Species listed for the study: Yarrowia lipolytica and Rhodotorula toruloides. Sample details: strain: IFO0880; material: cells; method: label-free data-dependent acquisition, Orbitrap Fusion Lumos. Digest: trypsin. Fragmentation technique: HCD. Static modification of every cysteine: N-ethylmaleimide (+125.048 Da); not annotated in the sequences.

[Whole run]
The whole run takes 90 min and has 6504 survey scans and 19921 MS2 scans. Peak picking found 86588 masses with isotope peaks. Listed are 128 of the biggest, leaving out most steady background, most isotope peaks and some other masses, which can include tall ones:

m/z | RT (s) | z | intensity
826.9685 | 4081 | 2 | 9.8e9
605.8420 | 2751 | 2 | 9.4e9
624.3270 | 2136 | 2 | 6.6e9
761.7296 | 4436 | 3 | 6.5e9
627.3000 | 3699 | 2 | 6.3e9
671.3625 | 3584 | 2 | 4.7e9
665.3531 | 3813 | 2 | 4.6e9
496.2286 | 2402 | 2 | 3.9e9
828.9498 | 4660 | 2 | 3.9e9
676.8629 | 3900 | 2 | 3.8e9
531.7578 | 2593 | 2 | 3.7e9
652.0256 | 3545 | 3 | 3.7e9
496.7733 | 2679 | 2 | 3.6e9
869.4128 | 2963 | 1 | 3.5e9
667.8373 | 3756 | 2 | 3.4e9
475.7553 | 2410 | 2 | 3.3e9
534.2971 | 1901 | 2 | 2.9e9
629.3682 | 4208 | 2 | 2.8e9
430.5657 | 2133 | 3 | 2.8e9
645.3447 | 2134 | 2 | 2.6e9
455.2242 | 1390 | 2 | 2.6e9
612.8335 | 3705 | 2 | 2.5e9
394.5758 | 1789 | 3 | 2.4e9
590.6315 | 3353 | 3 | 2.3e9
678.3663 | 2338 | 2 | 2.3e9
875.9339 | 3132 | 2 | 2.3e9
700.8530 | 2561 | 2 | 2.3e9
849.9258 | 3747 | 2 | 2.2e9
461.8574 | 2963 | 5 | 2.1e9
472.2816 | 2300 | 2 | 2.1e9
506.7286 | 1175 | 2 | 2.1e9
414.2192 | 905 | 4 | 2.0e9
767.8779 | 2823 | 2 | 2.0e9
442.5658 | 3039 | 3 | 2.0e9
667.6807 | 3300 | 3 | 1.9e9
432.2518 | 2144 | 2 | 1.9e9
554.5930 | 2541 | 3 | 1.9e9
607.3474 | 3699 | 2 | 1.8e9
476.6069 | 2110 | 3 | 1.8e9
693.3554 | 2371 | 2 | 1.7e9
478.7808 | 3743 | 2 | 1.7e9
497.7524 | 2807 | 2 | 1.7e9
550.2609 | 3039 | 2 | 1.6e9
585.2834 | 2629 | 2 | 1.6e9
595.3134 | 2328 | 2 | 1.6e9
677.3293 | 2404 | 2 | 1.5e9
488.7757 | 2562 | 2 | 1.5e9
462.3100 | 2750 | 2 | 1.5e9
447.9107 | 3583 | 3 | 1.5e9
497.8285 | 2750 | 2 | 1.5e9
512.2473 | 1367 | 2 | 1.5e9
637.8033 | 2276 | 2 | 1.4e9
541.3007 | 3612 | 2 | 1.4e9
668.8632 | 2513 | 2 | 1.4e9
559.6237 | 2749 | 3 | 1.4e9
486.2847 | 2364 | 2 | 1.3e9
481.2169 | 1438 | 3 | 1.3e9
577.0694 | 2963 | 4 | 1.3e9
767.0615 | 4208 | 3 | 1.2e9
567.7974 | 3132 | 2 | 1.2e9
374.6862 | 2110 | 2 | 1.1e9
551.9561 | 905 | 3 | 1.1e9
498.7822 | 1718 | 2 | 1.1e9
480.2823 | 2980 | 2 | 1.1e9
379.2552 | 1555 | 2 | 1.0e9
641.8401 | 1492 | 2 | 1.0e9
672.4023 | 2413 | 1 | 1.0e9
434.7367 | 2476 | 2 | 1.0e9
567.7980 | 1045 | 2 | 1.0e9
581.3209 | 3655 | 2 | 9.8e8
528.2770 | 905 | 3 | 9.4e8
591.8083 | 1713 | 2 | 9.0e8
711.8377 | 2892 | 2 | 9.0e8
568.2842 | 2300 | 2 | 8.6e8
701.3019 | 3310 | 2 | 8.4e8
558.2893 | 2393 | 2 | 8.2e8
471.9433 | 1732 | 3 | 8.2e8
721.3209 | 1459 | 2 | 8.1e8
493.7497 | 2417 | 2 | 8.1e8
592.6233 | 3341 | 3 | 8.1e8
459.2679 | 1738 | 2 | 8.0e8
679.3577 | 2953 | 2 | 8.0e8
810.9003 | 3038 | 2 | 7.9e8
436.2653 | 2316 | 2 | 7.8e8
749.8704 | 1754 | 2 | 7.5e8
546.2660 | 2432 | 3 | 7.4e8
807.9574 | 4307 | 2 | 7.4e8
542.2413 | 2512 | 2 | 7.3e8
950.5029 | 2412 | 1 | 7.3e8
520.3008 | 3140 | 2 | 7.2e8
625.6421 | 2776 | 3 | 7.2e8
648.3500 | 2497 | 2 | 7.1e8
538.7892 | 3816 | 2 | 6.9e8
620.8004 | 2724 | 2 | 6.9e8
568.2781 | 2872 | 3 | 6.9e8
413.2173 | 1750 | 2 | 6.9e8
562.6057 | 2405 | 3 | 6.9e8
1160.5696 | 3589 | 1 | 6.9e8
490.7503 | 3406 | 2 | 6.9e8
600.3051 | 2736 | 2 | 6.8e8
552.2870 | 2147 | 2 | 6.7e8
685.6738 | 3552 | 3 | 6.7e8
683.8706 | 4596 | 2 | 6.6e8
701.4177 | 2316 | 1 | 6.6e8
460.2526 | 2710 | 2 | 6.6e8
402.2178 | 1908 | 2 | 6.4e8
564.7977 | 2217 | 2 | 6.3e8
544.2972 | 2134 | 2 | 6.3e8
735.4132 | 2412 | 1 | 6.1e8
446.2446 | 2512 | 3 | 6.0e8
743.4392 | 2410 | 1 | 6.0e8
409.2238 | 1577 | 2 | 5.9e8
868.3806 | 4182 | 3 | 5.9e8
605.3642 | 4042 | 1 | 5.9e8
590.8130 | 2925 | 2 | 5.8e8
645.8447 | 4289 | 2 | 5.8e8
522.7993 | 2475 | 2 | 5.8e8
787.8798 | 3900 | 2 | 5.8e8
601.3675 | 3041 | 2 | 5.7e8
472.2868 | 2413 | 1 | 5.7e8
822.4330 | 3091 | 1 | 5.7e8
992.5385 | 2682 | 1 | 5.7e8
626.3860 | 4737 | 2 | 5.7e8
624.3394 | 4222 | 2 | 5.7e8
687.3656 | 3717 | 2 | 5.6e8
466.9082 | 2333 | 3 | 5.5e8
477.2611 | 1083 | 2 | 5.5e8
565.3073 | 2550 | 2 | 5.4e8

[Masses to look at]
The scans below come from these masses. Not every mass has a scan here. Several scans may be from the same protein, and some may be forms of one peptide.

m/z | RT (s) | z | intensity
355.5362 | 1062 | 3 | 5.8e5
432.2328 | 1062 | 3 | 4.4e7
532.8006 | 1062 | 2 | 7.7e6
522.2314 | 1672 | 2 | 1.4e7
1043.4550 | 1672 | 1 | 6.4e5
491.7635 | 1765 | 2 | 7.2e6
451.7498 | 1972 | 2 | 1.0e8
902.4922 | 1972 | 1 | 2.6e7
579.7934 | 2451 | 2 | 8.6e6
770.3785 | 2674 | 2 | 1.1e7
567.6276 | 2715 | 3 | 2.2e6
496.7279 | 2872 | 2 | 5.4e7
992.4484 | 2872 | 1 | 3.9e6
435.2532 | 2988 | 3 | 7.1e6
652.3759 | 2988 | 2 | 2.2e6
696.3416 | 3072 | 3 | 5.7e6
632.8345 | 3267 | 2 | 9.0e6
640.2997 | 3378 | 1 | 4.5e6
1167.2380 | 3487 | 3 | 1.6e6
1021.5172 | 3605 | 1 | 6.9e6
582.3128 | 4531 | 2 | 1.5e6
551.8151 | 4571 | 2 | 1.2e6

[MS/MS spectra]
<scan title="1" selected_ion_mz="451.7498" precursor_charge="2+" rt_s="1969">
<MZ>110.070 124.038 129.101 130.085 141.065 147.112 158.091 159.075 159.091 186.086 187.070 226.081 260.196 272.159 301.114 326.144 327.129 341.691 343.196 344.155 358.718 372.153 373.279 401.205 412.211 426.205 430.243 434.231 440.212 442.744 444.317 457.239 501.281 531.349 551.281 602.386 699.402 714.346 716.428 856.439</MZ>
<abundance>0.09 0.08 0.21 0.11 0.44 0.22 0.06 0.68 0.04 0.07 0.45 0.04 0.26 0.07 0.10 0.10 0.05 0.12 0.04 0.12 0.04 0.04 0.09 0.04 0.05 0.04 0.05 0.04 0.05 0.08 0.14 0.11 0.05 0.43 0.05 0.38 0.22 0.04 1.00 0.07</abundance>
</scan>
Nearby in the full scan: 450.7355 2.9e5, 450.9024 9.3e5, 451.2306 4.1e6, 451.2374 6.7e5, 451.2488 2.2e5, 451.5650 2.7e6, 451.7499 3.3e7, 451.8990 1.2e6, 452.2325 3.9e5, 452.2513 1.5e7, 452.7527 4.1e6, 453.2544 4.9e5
Matched peaks:
716.43,y7
159.08,a2
187.07,b2
531.35,y5
602.39,y6
260.20,y2
147.11,y1
699.40,y7-NH3
129.10,y1-H2O
444.32,y4
344.16,a4
130.09,y1-NH3
301.11,b3
373.28,y3
442.74,prec-H2O^2+
272.16,internal-SAI
186.09,internal-NA
158.09,internal-NA-CO
343.20,internal-ASAI
358.72,y7^2+
372.15,b4
Assignment: GENASAILK
Match confidence: very strong

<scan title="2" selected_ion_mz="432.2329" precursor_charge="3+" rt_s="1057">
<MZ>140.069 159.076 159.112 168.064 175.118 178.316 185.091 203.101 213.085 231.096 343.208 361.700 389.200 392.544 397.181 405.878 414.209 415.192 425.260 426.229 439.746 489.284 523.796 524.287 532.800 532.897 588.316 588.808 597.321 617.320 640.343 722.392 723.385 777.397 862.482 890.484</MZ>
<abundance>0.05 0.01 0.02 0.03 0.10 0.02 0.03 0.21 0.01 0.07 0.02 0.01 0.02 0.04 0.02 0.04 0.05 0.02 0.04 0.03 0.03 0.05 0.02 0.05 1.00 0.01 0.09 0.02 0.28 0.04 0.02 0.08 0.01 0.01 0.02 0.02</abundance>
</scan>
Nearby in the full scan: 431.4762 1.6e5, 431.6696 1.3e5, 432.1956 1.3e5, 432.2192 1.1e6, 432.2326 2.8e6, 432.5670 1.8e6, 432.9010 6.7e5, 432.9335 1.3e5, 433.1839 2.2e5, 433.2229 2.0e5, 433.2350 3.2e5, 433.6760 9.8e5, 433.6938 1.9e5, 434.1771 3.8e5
Matched peaks:
532.80,y9^2+
597.32,y10^2+
203.10,a2
175.12,y1
588.32,y10-H2O^2+
722.39,y6
231.10,b2
489.28,y8^2+
524.29,y9-NH3^2+
425.26,y3
426.23,prec-H2O^3+
439.75,y7^2+
343.21,internal-SVR
588.81,y10-NH3^2+
523.80,y9-H2O^2+
361.70,y6^2+
213.09,b2-H2O
Assignment: TESVRPAEHIR
Match confidence: very strong

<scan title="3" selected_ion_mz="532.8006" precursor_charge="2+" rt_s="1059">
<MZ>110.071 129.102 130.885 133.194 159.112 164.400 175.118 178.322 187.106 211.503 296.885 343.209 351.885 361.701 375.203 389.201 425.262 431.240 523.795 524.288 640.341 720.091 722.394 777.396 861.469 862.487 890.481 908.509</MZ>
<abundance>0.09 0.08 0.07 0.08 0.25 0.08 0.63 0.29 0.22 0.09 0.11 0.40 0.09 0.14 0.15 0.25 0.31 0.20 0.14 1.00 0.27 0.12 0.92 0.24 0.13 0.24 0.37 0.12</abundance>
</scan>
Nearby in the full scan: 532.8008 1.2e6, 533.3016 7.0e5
Against scan 2, the neutral mass is about 230.09 Da lighter. The two peak together, so the shorter may have broken off the longer in the ion source. The peaks in common include scan 2's y1, y3, y6 and y6^2+.
Matched peaks:
524.29,prec-NH3^2+
722.39,y6
175.12,y1
343.21,b3
890.48,b8
425.26,y3
640.34,b6
159.11,a2
389.20,b7^2+
862.49,a8
777.40,b7
187.11,b2
431.24,y7-NH3^2+
523.80,prec-H2O^2+
361.70,y6^2+
861.47,y7-NH3
110.07,Imm-H
Assignment: SVRPAEHIR
Match confidence: strong

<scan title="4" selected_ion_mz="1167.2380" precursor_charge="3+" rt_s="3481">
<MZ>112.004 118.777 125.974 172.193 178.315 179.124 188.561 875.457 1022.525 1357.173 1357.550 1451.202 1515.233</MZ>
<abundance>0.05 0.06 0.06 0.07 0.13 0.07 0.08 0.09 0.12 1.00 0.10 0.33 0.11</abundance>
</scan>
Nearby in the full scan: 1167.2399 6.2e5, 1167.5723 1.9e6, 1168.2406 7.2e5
Matched peaks:
1357.17,y25^2+
1451.20,y27^2+
1022.53,y19^2+
1515.23,y28^2+
Assignment: AAVATGQGMPTLNEDQVAETSSLSSSNQSRPLPR
Match confidence: weak

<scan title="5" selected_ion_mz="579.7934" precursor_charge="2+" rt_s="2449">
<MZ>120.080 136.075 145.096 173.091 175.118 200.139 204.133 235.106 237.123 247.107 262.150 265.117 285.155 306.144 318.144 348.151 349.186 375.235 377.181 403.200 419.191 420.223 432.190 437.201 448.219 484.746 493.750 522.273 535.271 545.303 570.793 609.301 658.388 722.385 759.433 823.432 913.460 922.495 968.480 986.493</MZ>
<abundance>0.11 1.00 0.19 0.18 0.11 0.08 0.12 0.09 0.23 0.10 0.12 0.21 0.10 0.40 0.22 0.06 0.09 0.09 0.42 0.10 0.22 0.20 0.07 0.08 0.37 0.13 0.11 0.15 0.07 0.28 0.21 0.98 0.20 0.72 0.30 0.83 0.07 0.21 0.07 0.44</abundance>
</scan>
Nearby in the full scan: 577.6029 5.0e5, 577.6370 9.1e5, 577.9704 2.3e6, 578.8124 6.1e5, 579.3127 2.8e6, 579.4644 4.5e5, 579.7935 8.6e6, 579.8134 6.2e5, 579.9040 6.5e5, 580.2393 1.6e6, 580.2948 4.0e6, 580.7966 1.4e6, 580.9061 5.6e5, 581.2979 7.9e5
Matched peaks:
136.08,Imm-Y
609.30,y5
823.43,y7
722.39,y6
986.49,y8
759.43,y7-CH4SO
545.30,y5-CH4SO
237.12,internal-TY-CO
419.19,b4-H2O
318.14,b3-H2O
570.79,prec-H2O^2+
922.50,y8-CH4SO
265.12,internal-TY
658.39,y6-CH4SO
145.10,a2
173.09,b2
522.27,y4
484.75,y8-H2O^2+
262.15,y2
175.12,y1
493.75,y8^2+
247.11,internal-TY-H2O
375.24,y3
437.20,b4
968.48,y8-H2O
535.27,y9-H2O^2+
Assignment: ATYTISM(ox)ISR
Match confidence: very strong

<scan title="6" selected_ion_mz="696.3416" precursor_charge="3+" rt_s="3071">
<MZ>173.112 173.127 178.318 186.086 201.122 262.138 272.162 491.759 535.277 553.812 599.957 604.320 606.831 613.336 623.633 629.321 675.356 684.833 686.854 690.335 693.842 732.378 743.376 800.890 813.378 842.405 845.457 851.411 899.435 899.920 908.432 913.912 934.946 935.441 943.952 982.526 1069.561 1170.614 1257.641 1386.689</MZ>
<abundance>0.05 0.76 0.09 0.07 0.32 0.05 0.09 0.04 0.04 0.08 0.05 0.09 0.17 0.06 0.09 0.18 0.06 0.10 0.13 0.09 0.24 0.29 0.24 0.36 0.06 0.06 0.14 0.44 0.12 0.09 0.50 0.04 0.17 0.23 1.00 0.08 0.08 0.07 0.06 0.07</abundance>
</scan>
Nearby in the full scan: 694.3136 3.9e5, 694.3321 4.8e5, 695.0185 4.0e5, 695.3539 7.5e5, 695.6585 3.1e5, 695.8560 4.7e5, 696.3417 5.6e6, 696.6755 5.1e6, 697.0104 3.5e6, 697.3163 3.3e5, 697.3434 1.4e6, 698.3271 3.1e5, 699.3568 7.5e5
Matched peaks:
943.95,y19^2+
173.13,a2
908.43,b19^2+
851.41,y17^2+
800.89,y16^2+
201.12,b2
732.38,y8
743.38,y15^2+
693.84,y14^2+
935.44,y19-NH3^2+
629.32,y13^2+
934.95,y19-H2O^2+
845.46,y9
899.44,b19-H2O^2+
684.83,y14-H2O^2+
899.92,b19-NH3^2+
272.16,b3
604.32,y6
690.34,prec-H2O^3+
982.53,y10
1069.56,y11
1170.61,y12
186.09,internal-AN
1386.69,y14
1257.64,y13
842.41,y17-H2O^2+
675.36,y7
813.38,b8-NH3
491.76,y10^2+
535.28,y11^2+
Assignment: SLANTDVESTSHLGAGGAFPR
Match confidence: very strong

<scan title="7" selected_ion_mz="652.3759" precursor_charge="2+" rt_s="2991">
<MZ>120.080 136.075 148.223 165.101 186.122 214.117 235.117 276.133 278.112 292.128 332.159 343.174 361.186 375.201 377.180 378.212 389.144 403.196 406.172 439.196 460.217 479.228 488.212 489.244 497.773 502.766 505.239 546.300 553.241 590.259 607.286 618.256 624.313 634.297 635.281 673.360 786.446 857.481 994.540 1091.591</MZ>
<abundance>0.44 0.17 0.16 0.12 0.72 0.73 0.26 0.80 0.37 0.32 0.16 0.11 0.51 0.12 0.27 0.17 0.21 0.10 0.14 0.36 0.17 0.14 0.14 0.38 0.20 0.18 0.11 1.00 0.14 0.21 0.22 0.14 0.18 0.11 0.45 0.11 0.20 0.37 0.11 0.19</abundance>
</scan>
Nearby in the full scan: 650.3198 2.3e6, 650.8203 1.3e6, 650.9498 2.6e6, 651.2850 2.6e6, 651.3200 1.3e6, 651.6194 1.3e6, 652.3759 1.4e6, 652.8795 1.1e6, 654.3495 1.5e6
Matched peaks:
546.30,y11^2+
857.48,y9
497.77,y10^2+
786.45,y8
1091.59,y11
673.36,y7
994.54,y10
343.17,y4-NH3
Assignment: VLPHALELAGGAR
Match confidence: strong

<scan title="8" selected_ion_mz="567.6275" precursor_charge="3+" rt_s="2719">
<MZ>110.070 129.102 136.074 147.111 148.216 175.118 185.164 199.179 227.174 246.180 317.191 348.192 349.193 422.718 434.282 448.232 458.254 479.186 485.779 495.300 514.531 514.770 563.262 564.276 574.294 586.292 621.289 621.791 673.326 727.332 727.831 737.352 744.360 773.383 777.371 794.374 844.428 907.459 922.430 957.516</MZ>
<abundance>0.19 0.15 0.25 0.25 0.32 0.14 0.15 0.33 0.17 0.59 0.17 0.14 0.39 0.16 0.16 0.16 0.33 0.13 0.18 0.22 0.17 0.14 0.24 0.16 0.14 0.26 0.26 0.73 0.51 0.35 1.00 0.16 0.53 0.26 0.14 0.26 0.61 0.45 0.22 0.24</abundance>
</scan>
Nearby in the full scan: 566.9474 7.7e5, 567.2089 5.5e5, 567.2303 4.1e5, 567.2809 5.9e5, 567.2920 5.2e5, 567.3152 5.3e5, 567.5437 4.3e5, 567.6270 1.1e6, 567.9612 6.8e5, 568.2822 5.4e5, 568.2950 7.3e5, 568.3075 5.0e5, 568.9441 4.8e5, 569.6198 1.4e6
Matched peaks:
844.43,b7
744.36,y8
673.33,y7
727.33,y8-NH3
586.29,y6
773.38,b6
136.07,Imm-Y
957.52,b8
495.30,b4
422.72,b7^2+
514.77,b9^2+
175.12,y1
Assignment: RLPQYDALASGAEGPR
Match confidence: strong

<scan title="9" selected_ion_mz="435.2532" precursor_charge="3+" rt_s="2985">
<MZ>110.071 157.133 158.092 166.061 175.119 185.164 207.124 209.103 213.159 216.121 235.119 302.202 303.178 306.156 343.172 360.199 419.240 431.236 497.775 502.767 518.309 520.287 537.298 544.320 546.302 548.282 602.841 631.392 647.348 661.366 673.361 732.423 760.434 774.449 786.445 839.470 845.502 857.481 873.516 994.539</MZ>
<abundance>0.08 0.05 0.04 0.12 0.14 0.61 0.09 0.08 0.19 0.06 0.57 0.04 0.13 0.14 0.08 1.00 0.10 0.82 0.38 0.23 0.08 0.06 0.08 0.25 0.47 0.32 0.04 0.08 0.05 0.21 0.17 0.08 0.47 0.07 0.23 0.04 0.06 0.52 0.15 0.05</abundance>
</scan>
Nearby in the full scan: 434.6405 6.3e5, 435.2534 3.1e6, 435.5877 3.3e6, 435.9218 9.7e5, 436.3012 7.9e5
Same neutral mass as scan 7, in a different charge state and at about the same time. Recurring here: that scan's y7, y8, y9, y10, y10^2+ and y11^2+.
Matched peaks:
360.20,y4
431.24,y5
185.16,a2
235.12,internal-PH
857.48,y9
546.30,y11^2+
760.43,b7
497.78,y10^2+
548.28,internal-PHALE
544.32,y6
786.45,y8
661.37,internal-PHALEL
213.16,b2
673.36,y7
873.52,b8
306.16,internal-PHA
175.12,y1
303.18,y3
419.24,internal-LPHA
207.12,internal-PH-CO
110.07,Imm-H
343.17,y4-NH3
518.31,b5
631.39,b6
537.30,y11-H2O^2+
209.10,internal-HA
216.12,y5^2+
994.54,y10
158.09,y1-NH3
602.84,y12^2+
839.47,y9-H2O
Assignment: VLPHALELAGGAR
Match confidence: very strong

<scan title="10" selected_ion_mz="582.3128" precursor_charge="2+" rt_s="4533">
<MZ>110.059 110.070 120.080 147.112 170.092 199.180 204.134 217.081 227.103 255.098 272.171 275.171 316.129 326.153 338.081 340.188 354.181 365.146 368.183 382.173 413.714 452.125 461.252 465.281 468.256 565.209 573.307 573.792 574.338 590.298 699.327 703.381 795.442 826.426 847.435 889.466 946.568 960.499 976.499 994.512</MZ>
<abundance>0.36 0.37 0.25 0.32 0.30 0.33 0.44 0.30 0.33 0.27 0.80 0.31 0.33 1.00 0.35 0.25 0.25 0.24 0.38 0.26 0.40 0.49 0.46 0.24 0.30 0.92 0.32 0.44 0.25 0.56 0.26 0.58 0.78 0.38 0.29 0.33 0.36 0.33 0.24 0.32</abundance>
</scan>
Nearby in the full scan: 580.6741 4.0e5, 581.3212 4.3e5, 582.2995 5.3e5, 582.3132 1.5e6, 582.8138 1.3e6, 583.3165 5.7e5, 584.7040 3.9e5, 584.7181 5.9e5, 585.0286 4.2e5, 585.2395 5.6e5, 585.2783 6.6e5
Matched peaks:
703.38,b6
590.30,b5
461.25,y4
204.13,y2
413.71,y7^2+
826.43,y7
110.07,Imm-H
960.50,b8
889.47,b7
573.31,prec-H2O^2+
147.11,y1
275.17,y3
574.34,y5
Assignment: (pyro)-ELIDHLWAGK
Match confidence: weak

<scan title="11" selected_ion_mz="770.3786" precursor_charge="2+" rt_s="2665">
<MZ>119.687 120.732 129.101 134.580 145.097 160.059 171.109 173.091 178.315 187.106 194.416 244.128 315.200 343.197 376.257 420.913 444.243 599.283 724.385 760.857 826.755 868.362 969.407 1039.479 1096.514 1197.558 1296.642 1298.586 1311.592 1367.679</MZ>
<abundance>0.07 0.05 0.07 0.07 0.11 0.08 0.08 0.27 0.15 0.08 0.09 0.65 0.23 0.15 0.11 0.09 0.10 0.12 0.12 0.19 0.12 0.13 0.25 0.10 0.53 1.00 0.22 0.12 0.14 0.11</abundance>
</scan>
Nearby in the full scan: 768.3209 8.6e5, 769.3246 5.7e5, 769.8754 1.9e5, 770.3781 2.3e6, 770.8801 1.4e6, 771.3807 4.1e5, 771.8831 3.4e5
Matched peaks:
1197.56,y11
244.13,b3
1096.51,y10
173.09,b2
315.20,a4
1296.64,y12
343.20,b4
724.39,y6
599.28,y11^2+
1367.68,y13
145.10,a2
1039.48,y9
444.24,b5
129.10,y1-H2O
Assignment: TAAVTGDEATLAEYK
Match confidence: strong

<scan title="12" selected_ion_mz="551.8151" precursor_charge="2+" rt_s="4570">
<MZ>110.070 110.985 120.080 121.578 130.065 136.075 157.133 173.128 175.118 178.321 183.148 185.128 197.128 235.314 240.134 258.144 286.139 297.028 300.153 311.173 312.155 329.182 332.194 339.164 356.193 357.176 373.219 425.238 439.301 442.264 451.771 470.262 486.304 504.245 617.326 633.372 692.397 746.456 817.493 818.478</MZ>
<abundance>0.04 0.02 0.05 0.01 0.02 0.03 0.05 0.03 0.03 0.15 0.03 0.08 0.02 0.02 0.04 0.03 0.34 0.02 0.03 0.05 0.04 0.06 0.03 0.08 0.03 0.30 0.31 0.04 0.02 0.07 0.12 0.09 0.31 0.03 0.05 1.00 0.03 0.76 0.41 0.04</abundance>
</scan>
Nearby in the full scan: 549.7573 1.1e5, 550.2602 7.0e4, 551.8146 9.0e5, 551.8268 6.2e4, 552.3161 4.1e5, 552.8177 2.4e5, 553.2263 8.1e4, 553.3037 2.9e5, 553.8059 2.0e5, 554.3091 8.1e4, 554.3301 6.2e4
Matched peaks:
633.37,y5
746.46,y6
817.49,y7
286.14,b3
486.30,y4
373.22,y3
357.18,b4
470.26,b5
339.16,b4-H2O
185.13,internal-LA
442.26,a5
329.18,a4
120.08,Imm-F
157.13,internal-LA-CO
617.33,b6
175.12,y1
356.19,y3-NH3
258.14,a3
332.19,internal-ALF
300.15,internal-DLA
Assignment: GDLALFLPTR
Match confidence: very strong

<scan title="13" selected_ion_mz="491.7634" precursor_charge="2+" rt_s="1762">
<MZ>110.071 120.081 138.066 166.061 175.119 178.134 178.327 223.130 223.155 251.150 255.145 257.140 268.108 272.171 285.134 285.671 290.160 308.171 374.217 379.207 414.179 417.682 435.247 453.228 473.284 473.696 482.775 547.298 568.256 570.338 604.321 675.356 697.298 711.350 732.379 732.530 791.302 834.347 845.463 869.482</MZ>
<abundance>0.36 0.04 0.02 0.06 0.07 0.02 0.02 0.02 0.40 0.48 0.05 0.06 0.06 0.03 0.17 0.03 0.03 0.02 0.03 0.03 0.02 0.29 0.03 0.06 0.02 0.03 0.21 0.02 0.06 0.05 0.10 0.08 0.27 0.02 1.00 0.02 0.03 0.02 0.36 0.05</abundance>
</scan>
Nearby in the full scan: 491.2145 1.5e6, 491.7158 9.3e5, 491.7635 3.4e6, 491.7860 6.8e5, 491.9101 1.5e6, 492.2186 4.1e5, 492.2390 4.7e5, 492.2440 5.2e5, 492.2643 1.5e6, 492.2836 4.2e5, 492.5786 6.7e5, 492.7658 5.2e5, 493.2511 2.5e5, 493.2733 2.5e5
Relative to scan 6, this peptide measures about 1104.49 Da lighter. The peaks in common include scan 6's y6, y7, y8 and y9.
Matched peaks:
732.38,y8
251.15,b2
223.16,a2
845.46,y9
110.07,Imm-H
604.32,y6
675.36,y7
175.12,y1
255.15,y2-NH3
120.08,Imm-F
290.16,b3-H2O
379.21,b4
272.17,y2
308.17,b3
547.30,y5
711.35,b8
Assignment: HLGAGGAFPR
Match confidence: very strong

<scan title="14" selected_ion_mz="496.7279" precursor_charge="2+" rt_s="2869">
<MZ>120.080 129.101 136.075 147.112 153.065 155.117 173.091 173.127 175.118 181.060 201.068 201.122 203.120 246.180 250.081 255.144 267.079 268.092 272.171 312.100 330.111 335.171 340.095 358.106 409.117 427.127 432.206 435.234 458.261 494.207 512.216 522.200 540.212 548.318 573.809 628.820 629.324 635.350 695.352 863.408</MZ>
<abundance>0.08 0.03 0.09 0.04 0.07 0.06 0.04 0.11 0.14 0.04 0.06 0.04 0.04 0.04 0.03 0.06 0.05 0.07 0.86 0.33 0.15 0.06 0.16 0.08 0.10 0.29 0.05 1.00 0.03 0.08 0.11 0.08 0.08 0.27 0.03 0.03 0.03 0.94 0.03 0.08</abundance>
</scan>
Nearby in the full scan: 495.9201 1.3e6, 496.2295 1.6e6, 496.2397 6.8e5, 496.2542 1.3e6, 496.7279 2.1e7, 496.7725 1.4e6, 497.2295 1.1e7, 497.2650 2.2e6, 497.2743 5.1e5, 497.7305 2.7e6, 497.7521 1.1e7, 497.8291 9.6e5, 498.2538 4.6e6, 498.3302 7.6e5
Matched peaks:
435.23,y3
635.35,y5
272.17,y2
427.13,b3-H2O
548.32,y4
340.10,b2-H2O
330.11,a2
175.12,y1
173.13,internal-SL-CO
136.08,Imm-Y
540.21,b4-H2O
863.41,y6
358.11,b2
255.14,y2-NH3
432.21,y6^2+
201.12,internal-SL
Assignment: ECSLYPR
Match confidence: very strong

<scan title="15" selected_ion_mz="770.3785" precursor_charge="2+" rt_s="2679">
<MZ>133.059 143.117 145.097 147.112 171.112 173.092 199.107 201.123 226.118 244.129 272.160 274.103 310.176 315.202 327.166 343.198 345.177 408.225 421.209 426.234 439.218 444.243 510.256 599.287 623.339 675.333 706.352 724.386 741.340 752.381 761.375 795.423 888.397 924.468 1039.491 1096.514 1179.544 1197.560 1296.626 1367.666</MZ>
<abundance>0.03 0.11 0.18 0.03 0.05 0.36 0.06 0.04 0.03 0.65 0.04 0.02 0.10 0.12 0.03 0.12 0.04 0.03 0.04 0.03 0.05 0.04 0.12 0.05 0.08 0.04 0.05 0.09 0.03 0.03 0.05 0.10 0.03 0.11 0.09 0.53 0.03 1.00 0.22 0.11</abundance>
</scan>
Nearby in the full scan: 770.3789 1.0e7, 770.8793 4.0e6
The same precursor as scan 11 and at about the same time. Shared peaks include that scan's b5, y6, y9, y10, y11, y11^2+, y12 and y13.
Matched peaks:
1197.56,y11
244.13,b3
1096.51,y10
173.09,b2
1296.63,y12
145.10,a2
510.26,y4
315.20,a4
343.20,b4
924.47,y8
143.12,internal-AV-CO
1367.67,y13
310.18,y2
795.42,y7
724.39,y6
1039.49,y9
623.34,y5
599.29,y11^2+
761.38,prec-H2O^2+
171.11,internal-AV
439.22,y3
272.16,internal-AVT
201.12,internal-VT
421.21,y3-H2O
675.33,y13-H2O^2+
444.24,b5
1179.54,y11-H2O
226.12,b3-H2O
147.11,y1
426.23,b5-H2O
274.10,internal-TGD
Assignment: TAAVTGDEATLAEYK
Match confidence: very strong

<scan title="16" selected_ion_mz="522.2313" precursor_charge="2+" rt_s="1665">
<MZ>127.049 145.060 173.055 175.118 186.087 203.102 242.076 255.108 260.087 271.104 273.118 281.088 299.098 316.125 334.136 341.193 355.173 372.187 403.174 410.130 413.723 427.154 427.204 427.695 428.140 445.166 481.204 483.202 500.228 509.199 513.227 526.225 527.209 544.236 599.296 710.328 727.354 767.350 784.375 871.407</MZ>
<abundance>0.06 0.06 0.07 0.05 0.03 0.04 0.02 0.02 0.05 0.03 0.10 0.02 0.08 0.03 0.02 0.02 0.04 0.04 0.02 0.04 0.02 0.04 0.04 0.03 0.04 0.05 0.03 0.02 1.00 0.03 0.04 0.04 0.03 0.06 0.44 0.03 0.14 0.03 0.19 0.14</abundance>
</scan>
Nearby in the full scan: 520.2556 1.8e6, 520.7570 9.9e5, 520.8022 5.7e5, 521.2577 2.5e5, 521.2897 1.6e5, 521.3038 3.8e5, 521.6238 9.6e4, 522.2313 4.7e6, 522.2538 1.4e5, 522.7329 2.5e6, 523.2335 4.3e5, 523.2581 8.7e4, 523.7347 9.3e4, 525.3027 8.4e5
Matched peaks:
500.23,y3
599.30,y4
784.38,y6
727.35,y5
871.41,y7
273.12,internal-SGQ
299.10,b4-H2O
173.06,b2
145.06,a2
544.24,b6
260.09,b3
445.17,b5
175.12,y1
513.23,prec-H2O^2+
427.20,y7-H2O^2+
526.23,b6-H2O
428.14,b5-NH3
372.19,internal-SGQV
427.15,b5-H2O
186.09,internal-GQ
427.70,y7-NH3^2+
710.33,y5-NH3
767.35,y6-NH3
527.21,b6-NH3
483.20,y3-NH3
242.08,b3-H2O
403.17,y2
255.11,internal-SGQ-H2O
Assignment: GDSGQVPCR
Match confidence: very strong

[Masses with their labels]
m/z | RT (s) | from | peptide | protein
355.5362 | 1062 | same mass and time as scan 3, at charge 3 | SVRPAEHIR | Aminopeptidase (A0A0K3C7F8)
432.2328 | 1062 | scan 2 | TESVRPAEHIR | Aminopeptidase (A0A0K3C7F8)
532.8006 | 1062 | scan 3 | SVRPAEHIR | Aminopeptidase (A0A0K3C7F8)
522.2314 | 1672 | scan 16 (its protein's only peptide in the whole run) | GDSGQVPCR | BY PROTMAP: gi|472582990|gb|EMS20652.1| nuclear polyadenylated RNA-binding protein Nab2 [Rhodosporidium toruloides NP11] gi|647396675|emb|CDR39114.1| RHTO0S04e01596g1_1 [Rhodosporidium toruloides] (A0A0K3CJE7) (rests on one peptide)
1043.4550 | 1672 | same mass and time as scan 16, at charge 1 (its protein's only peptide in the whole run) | GDSGQVPCR | BY PROTMAP: gi|472582990|gb|EMS20652.1| nuclear polyadenylated RNA-binding protein Nab2 [Rhodosporidium toruloides NP11] gi|647396675|emb|CDR39114.1| RHTO0S04e01596g1_1 [Rhodosporidium toruloides] (A0A0K3CJE7) (rests on one peptide)
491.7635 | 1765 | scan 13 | HLGAGGAFPR | Aminopeptidase (A0A0K3C7F8)
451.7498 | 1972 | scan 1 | GENASAILK | Molybdopterin biosynthesis protein MoeA (A0A511KFG9)
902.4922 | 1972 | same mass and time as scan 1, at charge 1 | GENASAILK | Molybdopterin biosynthesis protein MoeA (A0A511KFG9)
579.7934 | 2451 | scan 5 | ATYTISM(ox)ISR | Aminopeptidase (A0A0K3C7F8)
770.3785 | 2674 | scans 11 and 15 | TAAVTGDEATLAEYK | Aminopeptidase (A0A0K3C7F8)
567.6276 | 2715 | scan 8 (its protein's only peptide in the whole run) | RLPQYDALASGAEGPR | Serine/threonine-protein kinase Tel1 (A0A0K3CG86) (rests on one peptide)
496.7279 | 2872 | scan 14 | ECSLYPR | Molybdopterin biosynthesis protein MoeA (A0A511KFG9)
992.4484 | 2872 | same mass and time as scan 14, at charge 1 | ECSLYPR | Molybdopterin biosynthesis protein MoeA (A0A511KFG9)
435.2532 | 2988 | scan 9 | VLPHALELAGGAR | Molybdopterin biosynthesis protein MoeA (A0A511KFG9)
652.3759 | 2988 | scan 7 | VLPHALELAGGAR | Molybdopterin biosynthesis protein MoeA (A0A511KFG9)
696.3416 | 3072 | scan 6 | SLANTDVESTSHLGAGGAFPR | Aminopeptidase (A0A0K3C7F8)
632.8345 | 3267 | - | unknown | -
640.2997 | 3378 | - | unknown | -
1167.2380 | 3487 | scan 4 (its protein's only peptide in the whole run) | AAVATGQGMPTLNEDQVAETSSLSSSNQSRPLPR (uncertain) | BY PROTMAP: gi|472581655|gb|EMS19378.1| Frequency clock protein [Rhodosporidium toruloides NP11] gi|647398382|emb|CDR42241.1| RHTO0S06e11408g1_1 [Rhodosporidium toruloides] (A0A0K3CGP7), if the peptide is right (rests on one peptide)
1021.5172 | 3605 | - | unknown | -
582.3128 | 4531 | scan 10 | (pyro)-ELIDHLWAGK (uncertain) | Molybdopterin biosynthesis protein MoeA (A0A511KFG9), if the peptide is right
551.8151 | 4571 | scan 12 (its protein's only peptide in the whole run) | GDLALFLPTR | Autophagy-related protein 11 (A0A0K3CFH6) (rests on one peptide)

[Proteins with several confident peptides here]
- Scans 1, 7, 9 and 14: 3 peptides of Molybdopterin biosynthesis protein MoeA (Rt10032_c06g2693, A0A511KFG9). These scans cover residues 270-278, 574-580 and 747-759 of its 1280 residues. Scan 10 may belong here too.
- Scans 2, 3, 5, 6, 11, 13 and 15: 6 peptides of Aminopeptidase (FGENESH: predicted gene_1.624, A0A0K3C7F8). These scans cover residues 74-84, 163-172, 177-197 and 733-747 of its 938 residues.